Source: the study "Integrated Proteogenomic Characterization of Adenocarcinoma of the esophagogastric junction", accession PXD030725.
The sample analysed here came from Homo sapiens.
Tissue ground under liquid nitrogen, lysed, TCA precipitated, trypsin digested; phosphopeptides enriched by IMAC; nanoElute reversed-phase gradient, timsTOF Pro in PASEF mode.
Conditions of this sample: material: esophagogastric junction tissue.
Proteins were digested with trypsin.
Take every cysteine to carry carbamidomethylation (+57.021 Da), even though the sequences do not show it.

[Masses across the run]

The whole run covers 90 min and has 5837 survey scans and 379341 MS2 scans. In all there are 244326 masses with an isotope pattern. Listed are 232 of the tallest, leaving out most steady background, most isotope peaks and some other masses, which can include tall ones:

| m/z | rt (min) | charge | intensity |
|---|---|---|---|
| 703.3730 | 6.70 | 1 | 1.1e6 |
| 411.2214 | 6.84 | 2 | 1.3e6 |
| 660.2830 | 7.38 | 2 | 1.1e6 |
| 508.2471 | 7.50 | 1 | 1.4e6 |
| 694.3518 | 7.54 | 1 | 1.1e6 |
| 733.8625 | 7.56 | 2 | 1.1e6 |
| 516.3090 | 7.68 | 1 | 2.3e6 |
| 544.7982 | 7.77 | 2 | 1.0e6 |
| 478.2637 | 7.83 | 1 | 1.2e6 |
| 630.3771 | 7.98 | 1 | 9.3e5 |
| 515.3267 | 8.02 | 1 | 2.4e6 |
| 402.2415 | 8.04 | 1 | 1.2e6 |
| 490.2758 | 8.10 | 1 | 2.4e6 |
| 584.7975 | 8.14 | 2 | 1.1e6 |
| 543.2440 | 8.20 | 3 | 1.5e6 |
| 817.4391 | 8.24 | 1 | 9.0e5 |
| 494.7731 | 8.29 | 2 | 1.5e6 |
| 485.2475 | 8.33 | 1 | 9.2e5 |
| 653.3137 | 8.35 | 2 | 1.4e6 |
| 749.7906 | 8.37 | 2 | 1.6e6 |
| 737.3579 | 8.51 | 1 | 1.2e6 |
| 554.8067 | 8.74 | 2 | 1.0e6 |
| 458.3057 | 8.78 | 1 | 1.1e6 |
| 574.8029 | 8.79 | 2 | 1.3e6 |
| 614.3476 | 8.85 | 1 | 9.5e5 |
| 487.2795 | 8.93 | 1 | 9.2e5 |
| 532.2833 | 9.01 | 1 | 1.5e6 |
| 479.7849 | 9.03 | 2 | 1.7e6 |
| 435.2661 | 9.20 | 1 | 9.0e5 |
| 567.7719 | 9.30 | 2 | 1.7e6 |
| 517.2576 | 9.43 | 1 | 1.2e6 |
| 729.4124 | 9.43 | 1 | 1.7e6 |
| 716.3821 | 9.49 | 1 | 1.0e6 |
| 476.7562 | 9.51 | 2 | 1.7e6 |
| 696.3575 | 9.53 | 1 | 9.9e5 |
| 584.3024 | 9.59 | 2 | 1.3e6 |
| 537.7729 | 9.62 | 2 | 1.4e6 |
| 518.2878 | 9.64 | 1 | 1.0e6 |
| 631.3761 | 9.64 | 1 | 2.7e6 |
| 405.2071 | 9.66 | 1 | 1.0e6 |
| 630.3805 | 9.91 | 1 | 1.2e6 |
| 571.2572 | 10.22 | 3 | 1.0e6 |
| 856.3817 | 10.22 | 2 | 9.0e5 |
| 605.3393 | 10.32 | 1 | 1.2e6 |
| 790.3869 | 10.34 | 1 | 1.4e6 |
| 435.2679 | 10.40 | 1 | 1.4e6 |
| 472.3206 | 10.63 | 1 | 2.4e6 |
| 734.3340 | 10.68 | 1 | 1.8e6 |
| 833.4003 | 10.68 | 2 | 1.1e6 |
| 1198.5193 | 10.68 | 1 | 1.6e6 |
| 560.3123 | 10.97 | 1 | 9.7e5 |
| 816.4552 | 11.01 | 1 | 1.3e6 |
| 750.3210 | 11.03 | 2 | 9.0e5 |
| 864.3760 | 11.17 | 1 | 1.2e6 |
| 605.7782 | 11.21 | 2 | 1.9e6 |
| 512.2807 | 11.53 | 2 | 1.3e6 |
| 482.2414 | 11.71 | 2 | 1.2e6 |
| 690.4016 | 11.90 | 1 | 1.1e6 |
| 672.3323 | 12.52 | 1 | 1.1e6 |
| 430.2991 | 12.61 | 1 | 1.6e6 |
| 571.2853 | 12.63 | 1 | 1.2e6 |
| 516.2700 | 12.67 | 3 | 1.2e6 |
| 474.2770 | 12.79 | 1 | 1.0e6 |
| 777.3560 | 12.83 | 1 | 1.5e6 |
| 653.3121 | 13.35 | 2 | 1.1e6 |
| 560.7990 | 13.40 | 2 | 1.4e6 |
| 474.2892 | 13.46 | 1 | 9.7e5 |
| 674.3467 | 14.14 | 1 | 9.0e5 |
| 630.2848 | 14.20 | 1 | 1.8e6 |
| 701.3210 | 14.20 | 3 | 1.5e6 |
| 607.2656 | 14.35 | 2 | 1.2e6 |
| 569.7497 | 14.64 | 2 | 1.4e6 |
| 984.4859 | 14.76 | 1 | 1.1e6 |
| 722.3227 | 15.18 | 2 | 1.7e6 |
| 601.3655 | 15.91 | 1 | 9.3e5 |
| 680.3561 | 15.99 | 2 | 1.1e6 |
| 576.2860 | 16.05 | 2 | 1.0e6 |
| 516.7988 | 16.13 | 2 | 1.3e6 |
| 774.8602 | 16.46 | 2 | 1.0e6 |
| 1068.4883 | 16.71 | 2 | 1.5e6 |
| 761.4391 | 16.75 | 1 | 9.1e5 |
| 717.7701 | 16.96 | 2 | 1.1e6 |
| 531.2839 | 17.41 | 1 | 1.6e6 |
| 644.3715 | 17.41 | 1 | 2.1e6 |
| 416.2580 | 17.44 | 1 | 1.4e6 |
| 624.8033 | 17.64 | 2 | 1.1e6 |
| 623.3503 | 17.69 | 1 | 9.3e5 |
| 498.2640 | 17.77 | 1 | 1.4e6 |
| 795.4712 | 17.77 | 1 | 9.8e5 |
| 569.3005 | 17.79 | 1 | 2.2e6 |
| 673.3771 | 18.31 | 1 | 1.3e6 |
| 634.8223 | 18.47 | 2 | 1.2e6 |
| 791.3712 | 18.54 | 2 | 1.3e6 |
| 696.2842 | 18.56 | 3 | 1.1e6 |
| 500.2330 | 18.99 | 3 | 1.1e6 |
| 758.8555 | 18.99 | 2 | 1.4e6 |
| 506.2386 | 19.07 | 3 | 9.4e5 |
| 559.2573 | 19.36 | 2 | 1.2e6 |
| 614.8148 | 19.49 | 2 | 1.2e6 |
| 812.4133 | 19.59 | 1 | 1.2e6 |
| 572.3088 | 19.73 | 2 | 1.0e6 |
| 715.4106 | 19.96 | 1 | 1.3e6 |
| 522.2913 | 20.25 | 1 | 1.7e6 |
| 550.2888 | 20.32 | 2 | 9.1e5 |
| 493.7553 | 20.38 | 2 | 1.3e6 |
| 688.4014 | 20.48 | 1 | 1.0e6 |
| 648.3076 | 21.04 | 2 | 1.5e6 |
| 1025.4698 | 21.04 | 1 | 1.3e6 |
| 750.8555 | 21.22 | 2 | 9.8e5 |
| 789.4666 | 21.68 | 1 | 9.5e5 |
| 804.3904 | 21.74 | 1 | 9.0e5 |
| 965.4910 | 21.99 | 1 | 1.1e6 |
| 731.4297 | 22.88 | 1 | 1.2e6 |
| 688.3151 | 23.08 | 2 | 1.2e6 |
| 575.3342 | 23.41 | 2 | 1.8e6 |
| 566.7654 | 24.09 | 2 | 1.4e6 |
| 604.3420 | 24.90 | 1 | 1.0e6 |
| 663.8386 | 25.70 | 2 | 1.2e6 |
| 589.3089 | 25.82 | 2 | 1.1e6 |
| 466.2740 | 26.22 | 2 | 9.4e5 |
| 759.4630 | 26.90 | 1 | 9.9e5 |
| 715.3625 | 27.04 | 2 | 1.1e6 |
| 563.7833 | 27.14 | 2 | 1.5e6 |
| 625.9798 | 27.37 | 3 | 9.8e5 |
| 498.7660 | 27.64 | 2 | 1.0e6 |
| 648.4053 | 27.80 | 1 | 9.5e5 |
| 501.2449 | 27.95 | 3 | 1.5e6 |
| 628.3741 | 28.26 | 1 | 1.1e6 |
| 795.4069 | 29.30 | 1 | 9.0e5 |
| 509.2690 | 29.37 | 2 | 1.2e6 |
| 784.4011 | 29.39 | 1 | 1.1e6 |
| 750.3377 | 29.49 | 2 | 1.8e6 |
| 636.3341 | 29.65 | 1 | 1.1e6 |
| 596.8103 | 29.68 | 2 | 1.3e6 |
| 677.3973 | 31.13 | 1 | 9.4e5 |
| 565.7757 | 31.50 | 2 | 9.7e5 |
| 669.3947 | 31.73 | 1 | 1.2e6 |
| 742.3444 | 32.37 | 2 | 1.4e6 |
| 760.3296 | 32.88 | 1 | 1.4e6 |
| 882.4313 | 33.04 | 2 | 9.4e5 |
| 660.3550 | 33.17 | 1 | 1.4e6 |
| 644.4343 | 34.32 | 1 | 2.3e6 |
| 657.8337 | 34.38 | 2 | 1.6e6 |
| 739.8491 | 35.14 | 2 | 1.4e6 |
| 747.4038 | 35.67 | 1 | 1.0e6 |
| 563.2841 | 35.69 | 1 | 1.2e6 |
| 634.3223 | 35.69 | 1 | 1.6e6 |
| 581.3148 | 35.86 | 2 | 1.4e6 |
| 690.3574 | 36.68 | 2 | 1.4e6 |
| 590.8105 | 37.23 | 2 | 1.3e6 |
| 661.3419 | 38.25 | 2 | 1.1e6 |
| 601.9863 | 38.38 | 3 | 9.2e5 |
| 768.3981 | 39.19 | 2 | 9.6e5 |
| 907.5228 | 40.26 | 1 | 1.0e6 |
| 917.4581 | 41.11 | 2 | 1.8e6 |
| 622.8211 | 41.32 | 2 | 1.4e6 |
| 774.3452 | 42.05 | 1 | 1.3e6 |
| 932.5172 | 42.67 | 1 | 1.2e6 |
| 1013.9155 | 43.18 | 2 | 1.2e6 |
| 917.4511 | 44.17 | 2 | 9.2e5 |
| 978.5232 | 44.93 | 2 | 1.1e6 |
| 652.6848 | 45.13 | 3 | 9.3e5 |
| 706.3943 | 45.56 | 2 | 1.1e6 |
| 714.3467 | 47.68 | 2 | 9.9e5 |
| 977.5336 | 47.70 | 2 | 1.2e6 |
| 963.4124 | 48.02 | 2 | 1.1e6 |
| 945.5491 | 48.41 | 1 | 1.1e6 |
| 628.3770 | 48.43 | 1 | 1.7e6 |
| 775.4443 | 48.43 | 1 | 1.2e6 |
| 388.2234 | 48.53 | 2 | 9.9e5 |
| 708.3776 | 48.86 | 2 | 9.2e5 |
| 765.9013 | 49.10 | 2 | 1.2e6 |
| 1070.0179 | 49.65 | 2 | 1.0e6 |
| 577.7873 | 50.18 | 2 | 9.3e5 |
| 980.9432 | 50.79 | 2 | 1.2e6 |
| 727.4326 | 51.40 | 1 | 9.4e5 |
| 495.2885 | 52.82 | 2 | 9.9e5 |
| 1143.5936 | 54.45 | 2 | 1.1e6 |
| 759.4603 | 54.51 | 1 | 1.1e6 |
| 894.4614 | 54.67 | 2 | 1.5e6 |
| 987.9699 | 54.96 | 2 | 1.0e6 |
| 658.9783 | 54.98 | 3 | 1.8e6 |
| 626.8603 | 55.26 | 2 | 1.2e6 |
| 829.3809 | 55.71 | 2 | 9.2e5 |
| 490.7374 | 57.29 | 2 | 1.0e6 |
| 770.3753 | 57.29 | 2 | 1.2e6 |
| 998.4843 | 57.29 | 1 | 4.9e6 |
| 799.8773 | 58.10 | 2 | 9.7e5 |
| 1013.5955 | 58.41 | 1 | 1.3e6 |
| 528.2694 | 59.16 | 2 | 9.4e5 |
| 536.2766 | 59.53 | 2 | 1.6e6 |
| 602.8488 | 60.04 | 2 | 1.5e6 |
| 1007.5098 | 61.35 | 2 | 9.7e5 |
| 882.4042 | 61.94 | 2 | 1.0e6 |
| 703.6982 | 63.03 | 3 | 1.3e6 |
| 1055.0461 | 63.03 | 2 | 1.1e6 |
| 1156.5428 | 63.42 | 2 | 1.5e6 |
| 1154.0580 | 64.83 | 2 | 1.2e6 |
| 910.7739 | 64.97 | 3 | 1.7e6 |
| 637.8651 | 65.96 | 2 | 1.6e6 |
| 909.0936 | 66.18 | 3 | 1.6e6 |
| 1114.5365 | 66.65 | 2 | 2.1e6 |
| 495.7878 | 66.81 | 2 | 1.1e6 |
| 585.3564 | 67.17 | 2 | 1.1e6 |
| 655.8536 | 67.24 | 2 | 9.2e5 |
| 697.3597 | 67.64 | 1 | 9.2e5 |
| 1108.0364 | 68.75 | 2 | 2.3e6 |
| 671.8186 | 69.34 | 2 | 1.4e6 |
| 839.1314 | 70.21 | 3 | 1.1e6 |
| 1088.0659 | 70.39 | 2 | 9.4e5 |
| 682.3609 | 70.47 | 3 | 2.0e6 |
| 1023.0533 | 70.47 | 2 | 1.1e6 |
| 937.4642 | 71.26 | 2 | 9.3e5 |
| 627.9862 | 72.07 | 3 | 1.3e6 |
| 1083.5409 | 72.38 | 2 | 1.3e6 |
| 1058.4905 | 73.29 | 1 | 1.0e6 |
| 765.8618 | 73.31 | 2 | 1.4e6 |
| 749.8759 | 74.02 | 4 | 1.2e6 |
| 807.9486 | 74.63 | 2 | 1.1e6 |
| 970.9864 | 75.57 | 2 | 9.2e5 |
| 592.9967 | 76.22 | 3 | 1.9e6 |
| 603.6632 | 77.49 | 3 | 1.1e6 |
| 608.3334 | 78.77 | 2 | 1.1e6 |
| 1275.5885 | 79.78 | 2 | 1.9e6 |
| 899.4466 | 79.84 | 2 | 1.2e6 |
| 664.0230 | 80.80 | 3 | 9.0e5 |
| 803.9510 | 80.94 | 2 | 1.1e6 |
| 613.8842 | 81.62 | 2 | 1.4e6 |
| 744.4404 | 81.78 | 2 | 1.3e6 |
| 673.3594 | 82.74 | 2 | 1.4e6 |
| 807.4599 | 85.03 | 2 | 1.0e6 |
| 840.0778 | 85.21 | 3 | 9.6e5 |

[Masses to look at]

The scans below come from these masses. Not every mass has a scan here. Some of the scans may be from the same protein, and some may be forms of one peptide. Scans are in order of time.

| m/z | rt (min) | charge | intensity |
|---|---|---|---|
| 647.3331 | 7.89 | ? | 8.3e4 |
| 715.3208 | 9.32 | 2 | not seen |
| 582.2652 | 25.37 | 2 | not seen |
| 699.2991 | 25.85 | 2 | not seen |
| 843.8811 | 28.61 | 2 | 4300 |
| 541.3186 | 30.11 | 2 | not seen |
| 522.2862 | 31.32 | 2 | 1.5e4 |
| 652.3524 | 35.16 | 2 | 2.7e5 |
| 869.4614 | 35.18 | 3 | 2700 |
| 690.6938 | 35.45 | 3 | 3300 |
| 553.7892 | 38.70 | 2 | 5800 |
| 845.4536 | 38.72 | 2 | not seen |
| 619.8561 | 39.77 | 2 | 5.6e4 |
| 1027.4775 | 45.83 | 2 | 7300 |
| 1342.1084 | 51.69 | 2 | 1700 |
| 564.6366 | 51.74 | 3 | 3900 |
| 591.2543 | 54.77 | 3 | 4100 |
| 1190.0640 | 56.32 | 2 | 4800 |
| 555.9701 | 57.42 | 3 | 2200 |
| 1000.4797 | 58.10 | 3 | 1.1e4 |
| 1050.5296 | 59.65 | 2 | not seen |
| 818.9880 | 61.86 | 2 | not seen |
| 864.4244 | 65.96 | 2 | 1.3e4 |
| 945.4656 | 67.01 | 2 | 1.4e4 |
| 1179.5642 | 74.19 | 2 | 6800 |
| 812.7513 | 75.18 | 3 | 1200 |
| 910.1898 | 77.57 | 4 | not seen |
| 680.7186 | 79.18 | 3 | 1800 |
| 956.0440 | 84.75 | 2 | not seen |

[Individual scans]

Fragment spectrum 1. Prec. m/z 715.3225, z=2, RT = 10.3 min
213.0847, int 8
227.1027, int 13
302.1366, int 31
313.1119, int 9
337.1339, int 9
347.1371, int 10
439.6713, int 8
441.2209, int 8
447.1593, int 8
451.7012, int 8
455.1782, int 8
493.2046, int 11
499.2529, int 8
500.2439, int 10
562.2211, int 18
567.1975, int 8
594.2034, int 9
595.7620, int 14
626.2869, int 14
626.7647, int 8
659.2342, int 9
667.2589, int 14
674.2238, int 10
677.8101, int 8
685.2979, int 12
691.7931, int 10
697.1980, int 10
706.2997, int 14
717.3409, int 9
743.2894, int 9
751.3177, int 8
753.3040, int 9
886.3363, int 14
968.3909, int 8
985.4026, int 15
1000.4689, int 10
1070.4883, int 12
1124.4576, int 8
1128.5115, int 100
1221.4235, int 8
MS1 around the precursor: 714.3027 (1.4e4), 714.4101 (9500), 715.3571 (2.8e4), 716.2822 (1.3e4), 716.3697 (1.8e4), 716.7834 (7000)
Sequence: TGVKPDASDQEPEG [55%]
Peak identities: b_11 = 1128.5115, y_3 = 302.1366, b_10^2 = 500.2439, y_7-H2O = 743.2894, b_13^2 = 677.8101

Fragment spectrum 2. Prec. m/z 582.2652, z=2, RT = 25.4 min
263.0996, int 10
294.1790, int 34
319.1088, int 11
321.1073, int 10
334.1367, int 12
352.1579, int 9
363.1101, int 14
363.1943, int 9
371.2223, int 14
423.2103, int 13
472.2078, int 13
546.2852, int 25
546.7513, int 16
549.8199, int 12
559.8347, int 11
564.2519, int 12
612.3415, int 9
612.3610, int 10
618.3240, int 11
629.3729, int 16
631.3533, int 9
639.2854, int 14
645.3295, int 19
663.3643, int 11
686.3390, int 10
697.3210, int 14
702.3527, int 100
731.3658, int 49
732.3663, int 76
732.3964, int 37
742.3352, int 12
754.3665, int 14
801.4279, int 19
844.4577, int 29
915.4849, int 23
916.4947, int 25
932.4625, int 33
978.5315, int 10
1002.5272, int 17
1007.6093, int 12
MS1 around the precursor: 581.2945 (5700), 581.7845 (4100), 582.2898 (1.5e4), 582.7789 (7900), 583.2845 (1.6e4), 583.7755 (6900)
Sequence: ACMVGHVDFK [99%]
Peak identities: y_6 = 702.3527, y_2 = 294.1790, y_8 = 932.4625, y_5 = 645.3295, y_7 = 801.4279, y_9^2 = 546.7513, b_3 = 363.1101, int. HVD = 352.1579

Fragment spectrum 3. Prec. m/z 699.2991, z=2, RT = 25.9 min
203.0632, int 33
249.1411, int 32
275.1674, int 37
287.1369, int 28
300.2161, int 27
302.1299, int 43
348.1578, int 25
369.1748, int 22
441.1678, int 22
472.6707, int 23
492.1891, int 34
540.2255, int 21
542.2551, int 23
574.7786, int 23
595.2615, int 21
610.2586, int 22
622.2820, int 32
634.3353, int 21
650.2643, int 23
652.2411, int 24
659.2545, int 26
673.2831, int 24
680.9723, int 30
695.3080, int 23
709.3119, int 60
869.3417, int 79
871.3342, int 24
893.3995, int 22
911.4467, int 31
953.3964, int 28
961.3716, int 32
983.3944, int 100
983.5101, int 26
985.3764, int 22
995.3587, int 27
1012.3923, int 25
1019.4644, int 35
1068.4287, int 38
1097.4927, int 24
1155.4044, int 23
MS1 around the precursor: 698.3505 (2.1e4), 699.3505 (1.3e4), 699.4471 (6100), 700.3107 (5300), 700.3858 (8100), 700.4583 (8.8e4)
Sequence: DSVLNCSDCSIK [99%]
Peak identities: y_8 = 983.3944, y_7 = 869.3417, y_6 = 709.3119, b_3 = 302.1299, y_8^2 = 492.1891, b_2 = 203.0632, y_5 = 622.2820, y_9-NH3^2 = 540.2255

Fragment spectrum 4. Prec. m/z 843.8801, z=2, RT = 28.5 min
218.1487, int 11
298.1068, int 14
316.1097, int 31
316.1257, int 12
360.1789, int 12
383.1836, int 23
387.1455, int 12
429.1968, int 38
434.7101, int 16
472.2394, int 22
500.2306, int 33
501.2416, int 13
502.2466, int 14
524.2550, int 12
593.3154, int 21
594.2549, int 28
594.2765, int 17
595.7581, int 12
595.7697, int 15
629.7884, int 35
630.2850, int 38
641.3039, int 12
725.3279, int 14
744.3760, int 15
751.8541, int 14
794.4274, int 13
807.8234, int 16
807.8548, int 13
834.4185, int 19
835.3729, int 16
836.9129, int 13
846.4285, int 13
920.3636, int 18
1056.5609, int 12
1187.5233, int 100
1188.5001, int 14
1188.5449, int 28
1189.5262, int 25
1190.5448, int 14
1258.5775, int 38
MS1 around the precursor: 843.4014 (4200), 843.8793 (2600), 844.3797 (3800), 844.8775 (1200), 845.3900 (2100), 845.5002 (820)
Sequence: EDAIAPGISEHTCMR [90%]
Peak identities: y_10 = 1187.5233, y_11 = 1258.5775, y_11^2+i = 630.2850, b_4 = 429.1968, y_11^2 = 629.7884, b_5 = 500.2306, b_3 = 316.1097, a_5 = 472.2394, y_7 = 920.3636, y_10^2 = 594.2765, prec-NH3^2 = 835.3729, b_3-H2O = 298.1068

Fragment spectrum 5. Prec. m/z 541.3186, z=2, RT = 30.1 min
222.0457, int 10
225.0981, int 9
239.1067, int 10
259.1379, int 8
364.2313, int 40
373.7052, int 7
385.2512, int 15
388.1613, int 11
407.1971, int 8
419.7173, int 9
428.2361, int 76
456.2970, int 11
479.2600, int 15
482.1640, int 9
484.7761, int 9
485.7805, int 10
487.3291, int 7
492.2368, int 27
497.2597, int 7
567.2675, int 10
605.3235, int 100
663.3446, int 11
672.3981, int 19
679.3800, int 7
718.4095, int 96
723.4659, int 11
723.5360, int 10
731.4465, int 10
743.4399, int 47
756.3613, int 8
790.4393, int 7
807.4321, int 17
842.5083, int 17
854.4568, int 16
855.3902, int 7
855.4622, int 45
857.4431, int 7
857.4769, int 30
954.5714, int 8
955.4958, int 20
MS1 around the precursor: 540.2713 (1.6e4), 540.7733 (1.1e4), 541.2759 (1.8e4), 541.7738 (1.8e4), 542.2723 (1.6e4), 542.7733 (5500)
Sequence: LIHILSTER [99%]
Peak identities: y_5 = 605.3235, y_6 = 718.4095, y_7^2 = 428.2361, y_7 = 855.4622, b_3 = 364.2313, y_4 = 492.2368, y_8^2 = 484.7761, y_7-NH3^2 = 419.7173

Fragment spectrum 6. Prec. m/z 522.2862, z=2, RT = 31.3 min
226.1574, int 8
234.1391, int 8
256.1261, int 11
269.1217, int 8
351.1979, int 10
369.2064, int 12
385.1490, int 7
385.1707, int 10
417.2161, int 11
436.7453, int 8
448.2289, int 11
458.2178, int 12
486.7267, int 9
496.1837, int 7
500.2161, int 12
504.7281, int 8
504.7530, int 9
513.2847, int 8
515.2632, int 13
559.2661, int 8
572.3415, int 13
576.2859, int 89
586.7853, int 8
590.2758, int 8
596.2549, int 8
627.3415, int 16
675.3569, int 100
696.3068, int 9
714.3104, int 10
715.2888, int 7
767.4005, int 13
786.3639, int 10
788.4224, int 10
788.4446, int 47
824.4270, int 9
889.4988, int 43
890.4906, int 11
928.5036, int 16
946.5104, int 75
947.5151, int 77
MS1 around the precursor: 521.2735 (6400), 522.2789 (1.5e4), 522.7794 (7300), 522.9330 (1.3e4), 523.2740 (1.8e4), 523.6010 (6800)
Sequence: PGTLVQCLR [99%]
Peak identities: y_5 = 675.3569, y_4 = 576.2859, y_8+i = 947.5151, y_8 = 946.5104, y_6 = 788.4446, y_7 = 889.4988, y_8-H2O = 928.5036, b_4 = 369.2064, y_3 = 448.2289, b_3 = 256.1261, b_4-H2O = 351.1979, y_7-NH3^2 = 436.7453, y_4-NH3 = 559.2661, prec-H2O^2 = 513.2847

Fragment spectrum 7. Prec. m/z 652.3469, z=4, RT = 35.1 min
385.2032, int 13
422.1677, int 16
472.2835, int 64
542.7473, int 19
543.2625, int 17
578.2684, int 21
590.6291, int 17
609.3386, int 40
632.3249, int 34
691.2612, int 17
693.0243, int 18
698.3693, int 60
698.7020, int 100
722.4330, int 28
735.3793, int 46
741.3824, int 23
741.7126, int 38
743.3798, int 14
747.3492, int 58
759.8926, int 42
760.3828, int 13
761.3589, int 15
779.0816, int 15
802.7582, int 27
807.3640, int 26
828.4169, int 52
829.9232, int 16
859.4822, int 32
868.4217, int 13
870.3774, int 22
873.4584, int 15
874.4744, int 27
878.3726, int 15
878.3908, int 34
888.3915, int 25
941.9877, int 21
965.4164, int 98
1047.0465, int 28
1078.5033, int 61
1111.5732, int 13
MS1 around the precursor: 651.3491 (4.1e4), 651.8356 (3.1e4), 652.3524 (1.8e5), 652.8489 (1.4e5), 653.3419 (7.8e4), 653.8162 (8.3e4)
Sequence: VTAIEPIINHGGASASTQHLHPSLR [99%]
Peak identities: y_20^3+i = 698.7020, y_4 = 472.2835, y_20^3 = 698.3693, y_16^2 = 828.4169, b_16^2 = 759.8926, y_5 = 609.3386, y_21^3+i = 741.7126, y_7 = 859.4822, y_20^2 = 1047.0465, y_6 = 722.4330, y_23^3 = 802.7582, y_21^3 = 741.3824, y_18^2 = 941.9877, y_17^3 = 590.6291, y_22^3 = 779.0816, y_21^2 = 1111.5732

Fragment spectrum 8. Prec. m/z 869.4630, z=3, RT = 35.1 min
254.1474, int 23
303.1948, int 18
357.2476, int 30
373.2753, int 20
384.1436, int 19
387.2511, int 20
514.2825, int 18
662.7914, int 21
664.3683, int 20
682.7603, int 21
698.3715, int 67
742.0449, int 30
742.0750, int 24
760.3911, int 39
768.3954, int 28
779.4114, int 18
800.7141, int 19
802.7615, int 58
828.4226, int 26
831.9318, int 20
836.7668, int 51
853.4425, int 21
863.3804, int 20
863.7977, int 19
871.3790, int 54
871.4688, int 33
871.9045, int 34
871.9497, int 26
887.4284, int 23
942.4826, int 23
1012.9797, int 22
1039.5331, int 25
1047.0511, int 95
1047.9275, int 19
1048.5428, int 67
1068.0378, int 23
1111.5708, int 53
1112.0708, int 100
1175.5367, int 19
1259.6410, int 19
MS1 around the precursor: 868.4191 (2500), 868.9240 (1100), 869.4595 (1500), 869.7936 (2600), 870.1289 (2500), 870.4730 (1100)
Same neutral mass as scan 7, in a different charge state and at about the same time. Shared peaks include scan 7's y_16^2, y_20^2, y_21^2 and y_23^3.
Sequence: VTAIEPIINHGGASASTQHLHPSLR [60%]
Peak identities: y_21^2+i = 1112.0708, y_20^2 = 1047.0511, y_23^3 = 802.7615, y_21^2 = 1111.5708, y_16^2 = 828.4226, b_21^2 = 1068.0378, b_3-H2O = 254.1474, prec-NH3^3 = 863.7977, b_5 = 514.2825

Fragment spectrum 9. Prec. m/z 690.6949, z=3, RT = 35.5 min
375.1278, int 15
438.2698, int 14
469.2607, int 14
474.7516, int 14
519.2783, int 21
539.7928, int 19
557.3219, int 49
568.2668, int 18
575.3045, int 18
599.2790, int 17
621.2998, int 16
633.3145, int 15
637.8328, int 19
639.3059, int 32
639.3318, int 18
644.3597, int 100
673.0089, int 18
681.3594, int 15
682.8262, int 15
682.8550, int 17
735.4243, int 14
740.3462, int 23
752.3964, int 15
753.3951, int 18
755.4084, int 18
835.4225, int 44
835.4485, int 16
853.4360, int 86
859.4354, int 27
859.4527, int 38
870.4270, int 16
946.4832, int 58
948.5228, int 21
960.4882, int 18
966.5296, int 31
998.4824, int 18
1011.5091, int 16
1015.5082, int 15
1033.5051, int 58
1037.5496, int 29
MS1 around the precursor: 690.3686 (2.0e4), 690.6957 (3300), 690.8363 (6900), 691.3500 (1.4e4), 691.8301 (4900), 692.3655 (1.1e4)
Sequence: LTESHLATLASSSQSPEAIK [99%]
Peak identities: y_6 = 644.3597, b_8 = 853.4360, y_10 = 1033.5051, y_9 = 946.4832, y_5 = 557.3219, b_8-H2O = 835.4225, y_8 = 859.4527, b_9 = 966.5296, b_10 = 1037.5496, b_9-H2O = 948.5228, b_10^2 = 519.2783, b_5 = 568.2668, y_7-NH3 = 755.4084, b_17^2 = 870.4270, b_7 = 752.3964, b_6 = 681.3594, y_10-H2O = 1015.5082

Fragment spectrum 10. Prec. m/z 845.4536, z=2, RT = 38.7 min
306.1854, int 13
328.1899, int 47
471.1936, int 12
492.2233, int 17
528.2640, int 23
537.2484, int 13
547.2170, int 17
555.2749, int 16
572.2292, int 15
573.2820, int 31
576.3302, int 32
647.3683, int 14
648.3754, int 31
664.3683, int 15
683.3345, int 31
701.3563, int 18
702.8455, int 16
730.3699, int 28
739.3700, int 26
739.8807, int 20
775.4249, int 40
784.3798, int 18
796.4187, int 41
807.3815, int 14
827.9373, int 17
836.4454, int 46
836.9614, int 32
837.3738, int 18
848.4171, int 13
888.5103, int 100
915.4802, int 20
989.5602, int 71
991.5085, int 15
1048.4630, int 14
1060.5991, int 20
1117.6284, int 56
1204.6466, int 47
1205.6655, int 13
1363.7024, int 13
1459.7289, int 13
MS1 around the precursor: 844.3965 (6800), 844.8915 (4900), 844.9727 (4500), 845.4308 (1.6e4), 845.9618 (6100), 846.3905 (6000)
Sequence: VIDGTSGATLQASALSAK [99%]
Peak identities: y_9 = 888.5103, y_10 = 989.5602, y_12 = 1117.6284, b_3 = 328.1899, y_13 = 1204.6466, prec-H2O^2 = 836.4454, y_8 = 775.4249, y_6 = 576.3302, b_8-H2O = 683.3345, b_6 = 573.2820, y_16-H2O^2 = 730.3699, y_16^2 = 739.3700, b_10 = 915.4802, y_11 = 1060.5991, b_9-H2O = 784.3798, b_8 = 701.3563, b_6-H2O = 555.2749, y_7 = 647.3683, y_16-H2O = 1459.7289

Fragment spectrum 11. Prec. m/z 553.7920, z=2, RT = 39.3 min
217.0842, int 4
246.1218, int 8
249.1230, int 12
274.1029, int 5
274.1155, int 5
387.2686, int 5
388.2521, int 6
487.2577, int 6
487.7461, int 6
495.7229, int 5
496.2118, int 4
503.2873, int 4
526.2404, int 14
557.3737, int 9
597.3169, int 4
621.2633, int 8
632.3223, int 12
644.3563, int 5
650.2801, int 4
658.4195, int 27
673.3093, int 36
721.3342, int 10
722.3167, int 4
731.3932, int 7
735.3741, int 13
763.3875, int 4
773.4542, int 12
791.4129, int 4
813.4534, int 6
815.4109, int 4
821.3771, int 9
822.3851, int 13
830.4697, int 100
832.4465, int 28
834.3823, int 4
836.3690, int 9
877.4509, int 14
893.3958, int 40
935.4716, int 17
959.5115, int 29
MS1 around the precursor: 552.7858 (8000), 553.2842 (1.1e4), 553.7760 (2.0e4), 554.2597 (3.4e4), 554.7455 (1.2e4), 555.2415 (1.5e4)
Sequence: FEGDTGLIVR [99%]
Peak identities: y_8 = 830.4697, y_9 = 959.5115, y_6 = 658.4195, a_2 = 249.1230, y_7 = 773.4542, y_5 = 557.3737, int. GDT = 274.1029, y_3 = 387.2686

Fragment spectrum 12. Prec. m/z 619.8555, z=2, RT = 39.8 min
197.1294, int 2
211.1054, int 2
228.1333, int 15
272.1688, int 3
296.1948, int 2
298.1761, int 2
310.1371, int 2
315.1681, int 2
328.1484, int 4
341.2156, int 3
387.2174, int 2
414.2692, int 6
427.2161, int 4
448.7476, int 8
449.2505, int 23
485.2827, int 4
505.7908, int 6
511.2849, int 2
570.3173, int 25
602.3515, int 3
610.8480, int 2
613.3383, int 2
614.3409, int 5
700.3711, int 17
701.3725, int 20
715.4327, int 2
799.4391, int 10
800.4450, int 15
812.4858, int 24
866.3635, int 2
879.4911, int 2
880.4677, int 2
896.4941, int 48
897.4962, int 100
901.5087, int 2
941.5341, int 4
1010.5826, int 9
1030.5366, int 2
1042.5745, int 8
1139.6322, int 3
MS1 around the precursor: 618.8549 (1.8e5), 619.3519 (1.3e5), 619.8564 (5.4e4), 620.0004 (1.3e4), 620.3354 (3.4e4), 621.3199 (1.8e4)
Sequence: VPTEPLSTPLGK [99%]
Peak identities: y_11^2 = 570.3173, y_8 = 812.4858, y_10 = 1042.5745, y_4 = 414.2692, b_4 = 427.2161, int. PTE = 328.1484, y_9 = 941.5341, y_6 = 602.3515, y_11 = 1139.6322, b_2 = 197.1294, y_7 = 715.4327, prec-H2O^2 = 610.8480, b_3 = 298.1761, int. PTE-H2O = 310.1371
Looks chimeric with: LNIPVSQVNPR (2+, m/z 618.85): b_2 = 228.1333, y_2 = 272.1688, b_3 = 341.2156, y_4 = 485.2827, y_5 = 613.3383, y_6 = 700.3711, y_7 = 799.4391, y_8 = 896.4941

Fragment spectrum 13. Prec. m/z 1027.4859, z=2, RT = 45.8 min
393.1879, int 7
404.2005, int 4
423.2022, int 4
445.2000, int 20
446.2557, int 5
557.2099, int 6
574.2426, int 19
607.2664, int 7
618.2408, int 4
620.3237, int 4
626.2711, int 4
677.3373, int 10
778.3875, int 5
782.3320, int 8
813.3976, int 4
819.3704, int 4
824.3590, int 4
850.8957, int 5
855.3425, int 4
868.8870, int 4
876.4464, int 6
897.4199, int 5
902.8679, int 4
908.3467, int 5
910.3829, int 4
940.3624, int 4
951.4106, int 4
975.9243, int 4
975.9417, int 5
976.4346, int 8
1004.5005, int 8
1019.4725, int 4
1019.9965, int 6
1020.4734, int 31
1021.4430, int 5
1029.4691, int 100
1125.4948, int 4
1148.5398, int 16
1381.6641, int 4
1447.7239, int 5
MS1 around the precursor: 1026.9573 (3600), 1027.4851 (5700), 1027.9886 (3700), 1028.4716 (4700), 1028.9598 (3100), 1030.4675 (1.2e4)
Sequence: GIYKDDIAQVDYVEPSQN [90%]
Peak identities: y_4 = 445.2000, y_5 = 574.2426, b_9 = 1004.5005, y_5-NH3 = 557.2099, b_8 = 876.4464, b_16^2 = 897.4199, y_8 = 951.4106, b_12 = 1381.6641

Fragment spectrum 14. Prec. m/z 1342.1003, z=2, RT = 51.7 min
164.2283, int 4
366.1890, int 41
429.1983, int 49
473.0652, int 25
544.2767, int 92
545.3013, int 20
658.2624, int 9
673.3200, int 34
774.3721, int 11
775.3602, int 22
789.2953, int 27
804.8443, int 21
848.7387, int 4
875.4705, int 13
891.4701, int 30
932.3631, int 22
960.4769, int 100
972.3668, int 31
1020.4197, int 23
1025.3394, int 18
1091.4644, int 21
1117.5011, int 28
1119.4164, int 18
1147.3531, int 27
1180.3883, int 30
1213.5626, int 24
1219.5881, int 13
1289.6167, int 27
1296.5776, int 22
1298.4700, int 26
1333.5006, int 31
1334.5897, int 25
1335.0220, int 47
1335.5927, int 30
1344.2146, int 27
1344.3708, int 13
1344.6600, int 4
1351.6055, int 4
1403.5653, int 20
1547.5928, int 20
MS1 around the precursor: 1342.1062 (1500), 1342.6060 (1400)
Sequence: CVATNQMGSASCELTLSVTEPSQGR [60%]
Peak identities: y_9 = 960.4769, y_5 = 544.2767, y_6 = 673.3200, y_21-H2O^2 = 1117.5011, b_10 = 1020.4197, b_9-NH3 = 932.3631, y_7 = 774.3721

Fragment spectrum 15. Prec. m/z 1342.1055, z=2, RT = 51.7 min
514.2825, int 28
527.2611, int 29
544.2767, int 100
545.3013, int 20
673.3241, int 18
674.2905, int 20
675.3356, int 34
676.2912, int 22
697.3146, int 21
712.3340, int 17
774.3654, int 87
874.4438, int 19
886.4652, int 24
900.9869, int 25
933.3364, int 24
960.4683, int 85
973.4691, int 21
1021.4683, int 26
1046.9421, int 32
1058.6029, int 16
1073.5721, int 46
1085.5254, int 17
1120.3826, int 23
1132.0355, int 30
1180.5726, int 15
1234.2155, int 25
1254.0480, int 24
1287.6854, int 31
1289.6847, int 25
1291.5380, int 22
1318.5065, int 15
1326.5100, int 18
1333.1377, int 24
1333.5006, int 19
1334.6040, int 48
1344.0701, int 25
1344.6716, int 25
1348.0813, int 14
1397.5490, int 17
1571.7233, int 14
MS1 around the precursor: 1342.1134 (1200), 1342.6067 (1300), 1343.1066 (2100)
Sequence: CVATNQMGSASCELTLSVTEPSQGR [90%]
Peak identities: y_5 = 544.2767, y_7 = 774.3654, y_9 = 960.4683, y_10 = 1073.5721, y_12 = 1287.6854, y_5-NH3 = 527.2611, b_6 = 674.2905, y_6 = 673.3241

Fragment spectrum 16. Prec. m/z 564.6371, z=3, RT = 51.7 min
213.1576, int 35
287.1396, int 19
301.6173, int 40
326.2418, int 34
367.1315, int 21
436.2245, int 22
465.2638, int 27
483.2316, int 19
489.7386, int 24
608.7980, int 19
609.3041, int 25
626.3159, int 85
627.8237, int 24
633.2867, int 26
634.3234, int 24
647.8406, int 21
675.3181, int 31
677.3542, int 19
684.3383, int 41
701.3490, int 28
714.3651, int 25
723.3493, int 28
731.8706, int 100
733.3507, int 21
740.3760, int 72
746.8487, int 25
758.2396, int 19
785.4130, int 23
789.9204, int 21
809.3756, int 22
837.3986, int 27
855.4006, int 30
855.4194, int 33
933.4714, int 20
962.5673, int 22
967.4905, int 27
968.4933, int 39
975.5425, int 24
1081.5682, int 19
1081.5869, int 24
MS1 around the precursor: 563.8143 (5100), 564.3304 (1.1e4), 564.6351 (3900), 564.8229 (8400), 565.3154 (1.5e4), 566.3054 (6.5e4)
Sequence: LVLDGNLLNNHGLGDK [90%]
Peak identities: y_14-NH3^2 = 731.8706, y_6 = 626.3159, y_7 = 740.3760, b_2 = 213.1576, b_3 = 326.2418, y_13-NH3^2 = 675.3181, y_7-NH3 = 723.3493, y_9 = 967.4905, y_8-NH3 = 837.3986, y_6-NH3 = 609.3041, y_15^2 = 789.9204

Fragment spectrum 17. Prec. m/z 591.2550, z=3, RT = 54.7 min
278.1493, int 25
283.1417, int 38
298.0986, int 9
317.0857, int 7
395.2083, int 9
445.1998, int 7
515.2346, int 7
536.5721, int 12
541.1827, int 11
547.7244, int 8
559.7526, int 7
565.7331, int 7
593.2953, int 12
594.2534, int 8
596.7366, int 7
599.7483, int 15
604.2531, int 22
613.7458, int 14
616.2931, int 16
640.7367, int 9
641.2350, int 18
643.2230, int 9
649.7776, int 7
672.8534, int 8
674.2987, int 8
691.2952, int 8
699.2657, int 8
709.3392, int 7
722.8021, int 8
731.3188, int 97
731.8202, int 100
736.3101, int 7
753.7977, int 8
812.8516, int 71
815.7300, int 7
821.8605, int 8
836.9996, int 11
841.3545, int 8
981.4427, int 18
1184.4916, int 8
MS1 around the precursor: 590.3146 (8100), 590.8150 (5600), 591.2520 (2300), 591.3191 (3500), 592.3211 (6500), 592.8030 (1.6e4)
Sequence: FYDDLHCIDISDMK [99%]
Peak identities: y_12^2+i = 731.8202, y_12^2 = 731.3188, y_13^2 = 812.8516, a_2 = 283.1417, y_2 = 278.1493, y_8 = 981.4427, y_10^2 = 616.2931, y_5 = 593.2953, int. HC = 298.0986, y_12-NH3^2 = 722.8021, y_6-NH3 = 691.2952, y_9^2 = 559.7526

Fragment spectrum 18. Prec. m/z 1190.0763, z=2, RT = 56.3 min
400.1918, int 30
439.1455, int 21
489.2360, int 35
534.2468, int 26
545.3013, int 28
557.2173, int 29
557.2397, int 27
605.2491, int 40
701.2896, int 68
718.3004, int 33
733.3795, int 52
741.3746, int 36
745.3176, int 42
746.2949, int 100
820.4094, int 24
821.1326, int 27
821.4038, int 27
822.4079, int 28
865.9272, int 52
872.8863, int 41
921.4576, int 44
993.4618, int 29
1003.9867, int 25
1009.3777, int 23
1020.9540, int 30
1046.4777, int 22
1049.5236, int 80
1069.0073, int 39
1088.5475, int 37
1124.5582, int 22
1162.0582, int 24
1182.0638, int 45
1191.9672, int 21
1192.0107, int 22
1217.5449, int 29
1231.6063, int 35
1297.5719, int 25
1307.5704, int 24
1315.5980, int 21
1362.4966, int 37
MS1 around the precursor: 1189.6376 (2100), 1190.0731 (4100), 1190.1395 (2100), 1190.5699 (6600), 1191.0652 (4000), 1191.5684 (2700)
Sequence: MLSETSNPEDLIQTSSTEQLR [90%]
Peak identities: b_7-NH3 = 746.2949, y_9 = 1049.5236, y_6 = 733.3795, y_15^2 = 865.9272, y_8 = 921.4576, b_7-H2O = 745.3176, b_11 = 1217.5449, y_4 = 545.3013, y_7 = 820.4094, y_20^2 = 1124.5582

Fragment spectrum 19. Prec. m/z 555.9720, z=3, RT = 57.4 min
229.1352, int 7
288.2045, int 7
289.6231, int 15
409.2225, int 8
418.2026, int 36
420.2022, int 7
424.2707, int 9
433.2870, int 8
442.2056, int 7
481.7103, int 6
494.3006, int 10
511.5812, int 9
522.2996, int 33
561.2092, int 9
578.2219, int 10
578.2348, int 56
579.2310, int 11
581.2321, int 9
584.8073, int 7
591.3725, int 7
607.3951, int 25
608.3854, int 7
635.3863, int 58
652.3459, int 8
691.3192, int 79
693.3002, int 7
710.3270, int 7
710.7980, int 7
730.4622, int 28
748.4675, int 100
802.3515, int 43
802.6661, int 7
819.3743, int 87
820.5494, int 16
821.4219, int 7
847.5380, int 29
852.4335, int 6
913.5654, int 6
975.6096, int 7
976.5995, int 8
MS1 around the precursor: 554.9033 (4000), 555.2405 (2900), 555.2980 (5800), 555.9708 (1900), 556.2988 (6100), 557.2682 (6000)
Sequence: LHTGLLLVQLCGGER [99%]
Peak identities: b_7 = 748.4675, y_7 = 819.3743, y_6 = 691.3192, b_6 = 635.3863, y_5 = 578.2348, y_7-NH3 = 802.3515, y_4 = 418.2026, b_5 = 522.2996, b_8 = 847.5380, b_7-H2O = 730.4622, a_6 = 607.3951, y_5^2 = 289.6231, b_8^2 = 424.2707, y_5-NH3 = 561.2092, b_4 = 409.2225, b_9 = 975.6096

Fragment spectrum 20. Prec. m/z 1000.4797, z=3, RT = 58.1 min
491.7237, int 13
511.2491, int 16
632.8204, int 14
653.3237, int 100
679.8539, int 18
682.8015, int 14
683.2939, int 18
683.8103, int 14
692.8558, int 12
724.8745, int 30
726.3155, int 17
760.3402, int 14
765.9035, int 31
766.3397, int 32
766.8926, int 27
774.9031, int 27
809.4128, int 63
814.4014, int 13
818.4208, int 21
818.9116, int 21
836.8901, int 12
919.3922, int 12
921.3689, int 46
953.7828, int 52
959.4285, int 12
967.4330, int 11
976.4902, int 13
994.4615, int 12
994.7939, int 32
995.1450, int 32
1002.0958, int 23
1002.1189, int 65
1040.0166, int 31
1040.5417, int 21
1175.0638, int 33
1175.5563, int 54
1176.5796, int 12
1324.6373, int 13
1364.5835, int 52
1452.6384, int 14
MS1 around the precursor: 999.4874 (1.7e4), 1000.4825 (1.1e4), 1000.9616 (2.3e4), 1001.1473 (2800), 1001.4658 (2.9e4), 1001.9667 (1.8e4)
Sequence: GEHTQNVPLSVTLATSPAQFPCTDGTDR [60%]
Peak identities: b_16-H2O^2 = 809.4128, y_12 = 1364.5835, y_8 = 921.3689, prec-NH3^3 = 994.7939, b_7 = 766.3397, b_15-H2O^2 = 765.9035, b_20^2 = 1040.0166, b_15^2 = 774.9031, b_16^2 = 818.4208, b_13-H2O^2 = 679.8539, y_13^2 = 726.3155, y_12^2 = 682.8015, b_9 = 976.4902, prec-H2O^3 = 994.4615

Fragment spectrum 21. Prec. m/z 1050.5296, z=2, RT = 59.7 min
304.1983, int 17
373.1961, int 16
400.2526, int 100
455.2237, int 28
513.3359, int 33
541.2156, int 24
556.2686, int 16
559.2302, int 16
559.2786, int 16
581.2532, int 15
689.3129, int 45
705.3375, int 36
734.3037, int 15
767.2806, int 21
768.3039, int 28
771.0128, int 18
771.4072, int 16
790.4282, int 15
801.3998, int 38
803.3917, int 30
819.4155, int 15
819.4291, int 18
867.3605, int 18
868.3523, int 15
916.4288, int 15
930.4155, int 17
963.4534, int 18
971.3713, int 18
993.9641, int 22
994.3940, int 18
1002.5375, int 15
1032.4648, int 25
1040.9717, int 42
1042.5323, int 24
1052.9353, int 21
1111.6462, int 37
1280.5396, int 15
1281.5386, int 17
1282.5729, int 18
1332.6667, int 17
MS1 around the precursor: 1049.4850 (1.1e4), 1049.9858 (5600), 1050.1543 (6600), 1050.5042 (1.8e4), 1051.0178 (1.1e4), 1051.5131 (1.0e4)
Sequence: GGSDELSDDITQQQLLPGVK [60%]
Peak identities: y_4 = 400.2526, y_10 = 1111.6462, y_5 = 513.3359, y_15-NH3^2 = 819.4291, b_6 = 559.2302, y_14^2 = 771.4072

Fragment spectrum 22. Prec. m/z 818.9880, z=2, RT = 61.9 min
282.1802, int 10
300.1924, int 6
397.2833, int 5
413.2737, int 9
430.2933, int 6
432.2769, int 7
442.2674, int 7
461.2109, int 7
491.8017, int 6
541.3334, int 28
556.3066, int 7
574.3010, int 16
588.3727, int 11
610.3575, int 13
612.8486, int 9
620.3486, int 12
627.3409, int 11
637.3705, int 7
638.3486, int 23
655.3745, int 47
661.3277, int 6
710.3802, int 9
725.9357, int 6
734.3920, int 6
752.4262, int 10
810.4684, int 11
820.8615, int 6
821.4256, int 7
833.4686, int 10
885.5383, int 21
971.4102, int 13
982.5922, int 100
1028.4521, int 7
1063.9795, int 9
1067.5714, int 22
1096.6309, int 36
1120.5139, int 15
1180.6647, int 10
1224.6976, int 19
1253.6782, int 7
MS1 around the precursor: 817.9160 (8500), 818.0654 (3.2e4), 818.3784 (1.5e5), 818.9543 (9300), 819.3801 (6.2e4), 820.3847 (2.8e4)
Sequence: VSLLQNPPTVGVATLK [99%]
Peak identities: y_10 = 982.5922, b_6 = 655.3745, y_11 = 1096.6309, b_5 = 541.3334, b_6-NH3 = 638.3486, y_9 = 885.5383, y_12 = 1224.6976, y_6 = 588.3727, prec-NH3^2 = 810.4684, b_3-H2O = 282.1802, b_7 = 752.4262, y_12^2 = 612.8486, b_4 = 413.2737, y_4 = 432.2769, int. SLLQ = 442.2674, b_6-H2O = 637.3705, b_3 = 300.1924, y_14^2 = 725.9357, y_10^2 = 491.8017

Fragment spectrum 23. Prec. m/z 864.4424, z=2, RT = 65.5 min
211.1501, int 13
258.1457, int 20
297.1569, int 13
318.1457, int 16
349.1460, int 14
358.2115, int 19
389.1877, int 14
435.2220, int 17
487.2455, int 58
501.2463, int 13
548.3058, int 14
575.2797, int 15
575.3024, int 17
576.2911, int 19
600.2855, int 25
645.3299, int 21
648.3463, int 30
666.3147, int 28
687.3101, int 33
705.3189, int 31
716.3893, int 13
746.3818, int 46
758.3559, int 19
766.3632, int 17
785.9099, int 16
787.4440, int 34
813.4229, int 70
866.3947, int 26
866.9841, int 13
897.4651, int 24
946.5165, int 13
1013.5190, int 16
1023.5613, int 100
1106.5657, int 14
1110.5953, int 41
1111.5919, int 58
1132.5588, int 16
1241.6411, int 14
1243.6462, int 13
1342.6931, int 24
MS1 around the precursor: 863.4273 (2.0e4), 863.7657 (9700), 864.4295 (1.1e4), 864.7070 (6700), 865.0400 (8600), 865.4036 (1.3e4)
Sequence: SAVQTMSPIPAHSLAAF [99%]
Peak identities: y_10 = 1023.5613, y_8 = 813.4229, b_5 = 487.2455, b_15^2 = 746.3818, y_11 = 1110.5953, b_7-H2O = 687.3101, b_7 = 705.3189, b_6-H2O = 600.2855, y_13 = 1342.6931, b_9-H2O = 897.4651, y_6 = 645.3299, b_3 = 258.1457, y_12 = 1241.6411

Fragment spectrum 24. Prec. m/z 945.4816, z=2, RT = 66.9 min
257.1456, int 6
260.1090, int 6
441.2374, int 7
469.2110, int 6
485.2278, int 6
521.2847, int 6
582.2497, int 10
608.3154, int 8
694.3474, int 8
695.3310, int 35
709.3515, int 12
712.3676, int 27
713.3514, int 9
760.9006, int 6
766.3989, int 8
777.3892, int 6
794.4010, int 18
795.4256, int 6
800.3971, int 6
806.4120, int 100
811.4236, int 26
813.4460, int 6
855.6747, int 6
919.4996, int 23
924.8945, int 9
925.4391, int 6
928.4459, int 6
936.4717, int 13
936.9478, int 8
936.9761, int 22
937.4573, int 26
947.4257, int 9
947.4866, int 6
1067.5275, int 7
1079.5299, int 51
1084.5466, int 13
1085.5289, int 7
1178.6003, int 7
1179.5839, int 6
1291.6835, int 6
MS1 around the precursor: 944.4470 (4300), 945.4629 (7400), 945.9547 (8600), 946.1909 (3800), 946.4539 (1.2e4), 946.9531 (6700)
Sequence: QENLNLVCIPTSFQAR [99%]
Peak identities: y_7 = 806.4120, y_9 = 1079.5299, b_6-NH3 = 695.3310, b_6 = 712.3676, b_7 = 811.4236, y_8 = 919.4996, prec-NH3^2 = 936.9761, b_7-NH3 = 794.4010, prec-H2O^2 = 936.4717, b_9 = 1084.5466, b_5-NH3 = 582.2497, y_5 = 608.3154, b_6-H2O = 694.3474, b_9-NH3 = 1067.5275, y_10 = 1178.6003, y_4 = 521.2847, y_11 = 1291.6835

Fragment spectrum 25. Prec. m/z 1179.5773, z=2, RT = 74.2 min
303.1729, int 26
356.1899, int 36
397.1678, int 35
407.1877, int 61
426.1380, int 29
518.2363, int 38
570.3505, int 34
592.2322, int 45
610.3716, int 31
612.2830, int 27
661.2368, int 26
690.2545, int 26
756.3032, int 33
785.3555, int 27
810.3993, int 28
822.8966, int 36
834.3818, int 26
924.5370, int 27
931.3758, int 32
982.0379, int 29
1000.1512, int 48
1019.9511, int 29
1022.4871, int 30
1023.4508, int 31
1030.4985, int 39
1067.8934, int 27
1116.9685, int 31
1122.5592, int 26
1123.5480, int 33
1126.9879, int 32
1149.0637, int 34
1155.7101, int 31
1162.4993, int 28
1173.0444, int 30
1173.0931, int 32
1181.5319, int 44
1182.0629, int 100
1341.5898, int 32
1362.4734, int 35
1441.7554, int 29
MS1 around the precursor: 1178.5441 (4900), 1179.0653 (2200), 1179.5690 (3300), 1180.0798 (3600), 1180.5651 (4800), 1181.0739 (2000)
Sequence: NGLACLACGPQLEVVNSITGER [60%]
Peak identities: b_4 = 356.1899, y_13 = 1441.7554, b_6-NH3 = 612.2830, y_21^2 = 1122.5592

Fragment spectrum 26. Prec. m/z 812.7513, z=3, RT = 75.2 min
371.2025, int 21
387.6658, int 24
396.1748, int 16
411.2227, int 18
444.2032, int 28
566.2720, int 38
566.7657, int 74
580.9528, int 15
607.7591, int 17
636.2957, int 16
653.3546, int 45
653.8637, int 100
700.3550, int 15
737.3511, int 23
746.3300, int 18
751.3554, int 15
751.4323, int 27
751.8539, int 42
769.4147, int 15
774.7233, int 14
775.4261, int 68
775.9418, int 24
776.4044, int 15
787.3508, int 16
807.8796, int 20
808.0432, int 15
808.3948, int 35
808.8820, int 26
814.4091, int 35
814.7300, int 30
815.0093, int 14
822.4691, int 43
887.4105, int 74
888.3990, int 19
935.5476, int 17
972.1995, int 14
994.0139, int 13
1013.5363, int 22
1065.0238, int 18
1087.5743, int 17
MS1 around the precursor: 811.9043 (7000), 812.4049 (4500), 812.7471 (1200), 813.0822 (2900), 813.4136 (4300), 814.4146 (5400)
Sequence: HQEQHNIPFPCLLAGGLLTYK [90%]
Peak identities: b_7 = 887.4105, y_14^2 = 775.4261, y_12^2 = 653.3546, y_8 = 822.4691, b_9^2 = 566.2720, b_7^2 = 444.2032, y_7 = 751.4323, b_6^2 = 387.6658, b_18^2 = 1013.5363, y_3 = 411.2227, y_9 = 935.5476, b_12^2 = 751.3554

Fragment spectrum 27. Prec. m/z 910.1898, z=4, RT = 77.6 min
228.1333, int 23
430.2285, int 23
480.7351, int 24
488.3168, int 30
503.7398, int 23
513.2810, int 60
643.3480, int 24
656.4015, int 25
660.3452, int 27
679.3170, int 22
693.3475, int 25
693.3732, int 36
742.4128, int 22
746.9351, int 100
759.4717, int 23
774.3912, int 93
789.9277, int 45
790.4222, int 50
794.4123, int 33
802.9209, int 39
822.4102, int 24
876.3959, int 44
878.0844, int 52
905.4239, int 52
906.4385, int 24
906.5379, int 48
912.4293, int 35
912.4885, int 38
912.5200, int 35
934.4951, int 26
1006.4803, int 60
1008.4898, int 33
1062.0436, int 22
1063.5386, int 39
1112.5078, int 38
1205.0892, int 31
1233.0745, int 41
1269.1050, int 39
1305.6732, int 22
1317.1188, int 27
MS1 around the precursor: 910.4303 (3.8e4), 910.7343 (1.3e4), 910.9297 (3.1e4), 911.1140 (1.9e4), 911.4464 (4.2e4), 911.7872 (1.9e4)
Sequence: HVYIFGGMTPAGALDTMYQYHTEEQHWTLLK [60%]
Peak identities: b_7 = 774.3912, b_4 = 513.2810, b_9 = 1006.4803, b_8 = 905.4239, y_22^3 = 878.0844, b_5 = 660.3452, b_9^2 = 503.7398

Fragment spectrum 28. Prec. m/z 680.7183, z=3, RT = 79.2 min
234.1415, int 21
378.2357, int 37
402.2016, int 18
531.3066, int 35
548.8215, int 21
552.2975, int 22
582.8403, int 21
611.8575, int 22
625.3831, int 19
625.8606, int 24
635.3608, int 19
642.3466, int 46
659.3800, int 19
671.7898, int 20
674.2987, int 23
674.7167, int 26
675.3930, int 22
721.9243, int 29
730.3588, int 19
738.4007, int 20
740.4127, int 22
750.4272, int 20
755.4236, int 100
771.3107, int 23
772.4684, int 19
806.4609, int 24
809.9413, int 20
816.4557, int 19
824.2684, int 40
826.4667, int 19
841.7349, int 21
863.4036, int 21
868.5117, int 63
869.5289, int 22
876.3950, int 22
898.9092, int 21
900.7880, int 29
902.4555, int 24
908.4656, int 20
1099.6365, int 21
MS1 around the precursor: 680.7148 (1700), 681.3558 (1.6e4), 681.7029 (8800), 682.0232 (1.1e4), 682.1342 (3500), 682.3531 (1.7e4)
Sequence: KDLN[+0.9840]GILLLDTALQTPVSK [80%]
Peak identities: b_7 = 755.4236, b_8 = 868.5117, b_6 = 642.3466, y_5 = 531.3066, prec-H2O^3 = 674.7167, b_12-H2O^2 = 625.8606, b_10^2 = 548.8215, y_2 = 234.1415, b_7-NH3 = 738.4007, y_7 = 772.4684, y_8-NH3 = 826.4667, y_6 = 659.3800

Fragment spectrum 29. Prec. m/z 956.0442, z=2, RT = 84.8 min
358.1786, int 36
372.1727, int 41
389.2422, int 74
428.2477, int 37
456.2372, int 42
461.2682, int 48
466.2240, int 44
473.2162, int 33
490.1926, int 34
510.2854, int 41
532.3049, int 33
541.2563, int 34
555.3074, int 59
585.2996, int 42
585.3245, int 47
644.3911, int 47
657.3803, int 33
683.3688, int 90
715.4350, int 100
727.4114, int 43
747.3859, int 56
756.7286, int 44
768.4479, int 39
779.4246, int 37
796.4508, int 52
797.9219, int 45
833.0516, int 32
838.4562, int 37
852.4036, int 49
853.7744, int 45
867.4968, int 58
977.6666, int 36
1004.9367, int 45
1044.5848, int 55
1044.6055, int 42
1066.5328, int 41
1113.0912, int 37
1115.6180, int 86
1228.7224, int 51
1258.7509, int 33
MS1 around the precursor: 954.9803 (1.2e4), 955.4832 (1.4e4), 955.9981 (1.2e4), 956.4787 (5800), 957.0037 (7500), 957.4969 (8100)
Sequence: VNIEVQLASELAIAAIEK [90%]
Peak identities: y_7 = 715.4350, b_6 = 683.3688, y_11 = 1115.6180, y_3 = 389.2422, b_5 = 555.3074, b_8 = 867.4968, y_10 = 1044.5848, b_7 = 796.4508, y_12 = 1228.7224, y_6 = 644.3911, b_4 = 456.2372, b_10-NH3 = 1066.5328, a_4 = 428.2477, b_7-NH3 = 779.4246

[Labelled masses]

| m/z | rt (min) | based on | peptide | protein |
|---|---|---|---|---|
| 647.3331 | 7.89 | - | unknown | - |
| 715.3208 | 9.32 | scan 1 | TGVKPDASDQEPEG (uncertain) | BIRC6, if the peptide is right |
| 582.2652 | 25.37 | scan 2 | ACMVGHVDFK | BIRC6 |
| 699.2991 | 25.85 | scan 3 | DSVLNCSDCSIK | TDRD7 |
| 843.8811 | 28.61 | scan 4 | EDAIAPGISEHTCMR | VSIG2 |
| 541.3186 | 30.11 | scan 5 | LIHILSTER | BIRC6 |
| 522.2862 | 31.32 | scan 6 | PGTLVQCLR | BIRC6 |
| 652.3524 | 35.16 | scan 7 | VTAIEPIINHGGASASTQHLHPSLR | AHCTF1 |
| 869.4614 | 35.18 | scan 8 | VTAIEPIINHGGASASTQHLHPSLR (uncertain) | AHCTF1, if the peptide is right |
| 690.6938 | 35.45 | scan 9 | LTESHLATLASSSQSPEAIK | BIRC6 |
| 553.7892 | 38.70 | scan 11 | FEGDTGLIVR | SUPT5H |
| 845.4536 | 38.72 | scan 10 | VIDGTSGATLQASALSAK | BIRC6 |
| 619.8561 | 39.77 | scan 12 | VPTEPLSTPLGK | VSIG2 |
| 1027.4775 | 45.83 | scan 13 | GIYKDDIAQVDYVEPSQN | SUPT5H |
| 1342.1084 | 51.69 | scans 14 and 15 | CVATNQMGSASCELTLSVTEPSQGR | VSIG2 |
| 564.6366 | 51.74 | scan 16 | LVLDGNLLNNHGLGDK | FLRT3 |
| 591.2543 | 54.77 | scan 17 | FYDDLHCIDISDMK | RABEPK |
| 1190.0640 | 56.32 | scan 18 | MLSETSNPEDLIQTSSTEQLR | BIRC6 |
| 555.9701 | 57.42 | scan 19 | LHTGLLLVQLCGGER | BIRC6 |
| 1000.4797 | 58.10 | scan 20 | GEHTQNVPLSVTLATSPAQFPCTDGTDR (uncertain) | BIRC6, if the peptide is right |
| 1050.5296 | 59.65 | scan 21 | GGSDELSDDITQQQLLPGVK (uncertain) | SUPT5H, if the peptide is right |
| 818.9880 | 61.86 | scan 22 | VSLLQNPPTVGVATLK | VSIG2 |
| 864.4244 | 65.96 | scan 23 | SAVQTMSPIPAHSLAAF | BIRC6 |
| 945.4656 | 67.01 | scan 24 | QENLNLVCIPTSFQAR | RPIA |
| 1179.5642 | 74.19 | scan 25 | NGLACLACGPQLEVVNSITGER (uncertain) | AHCTF1, if the peptide is right |
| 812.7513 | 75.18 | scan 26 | HQEQHNIPFPCLLAGGLLTYK | BIRC6 |
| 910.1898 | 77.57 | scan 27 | HVYIFGGMTPAGALDTMYQYHTEEQHWTLLK (uncertain) | RABEPK, if the peptide is right |
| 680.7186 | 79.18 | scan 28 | KDLN[+0.9840]GILLLDTALQTPVSK (uncertain) | BIRC6, if the peptide is right |
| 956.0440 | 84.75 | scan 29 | VNIEVQLASELAIAAIEK | MRPL15 |

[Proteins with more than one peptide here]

- Scans 2, 5, 6, 9, 10, 18, 19, 23 and 26: 9 peptides of Dual E2 ubiquitin-conjugating enzyme/E3 ubiquitin-protein ligase BIRC6 (BIRC6, Q9NR09). These scans cover residues 93-110, 556-576, 713-721, 1098-1107, 2004-2024, 2076-2090, 2815-2823, 3605-3624 and 4145-4161 of its 4857 residues. Scans 1, 20 and 28 may belong here too.
- Scans 4, 12, 15 and 22: 4 peptides of V-set and immunoglobulin domain-containing protein 2 (VSIG2, Q96IQ7). These scans cover residues 28-39, 92-107, 217-241 and 285-299 of its 327 residues. Scan 14 may belong here too.
- Scans 11 and 13: 2 peptides of Transcription elongation factor SPT5 (SUPT5H, O00267). These scans cover residues 284-301 and 485-494 of its 1087 residues. Scan 21 may belong here too.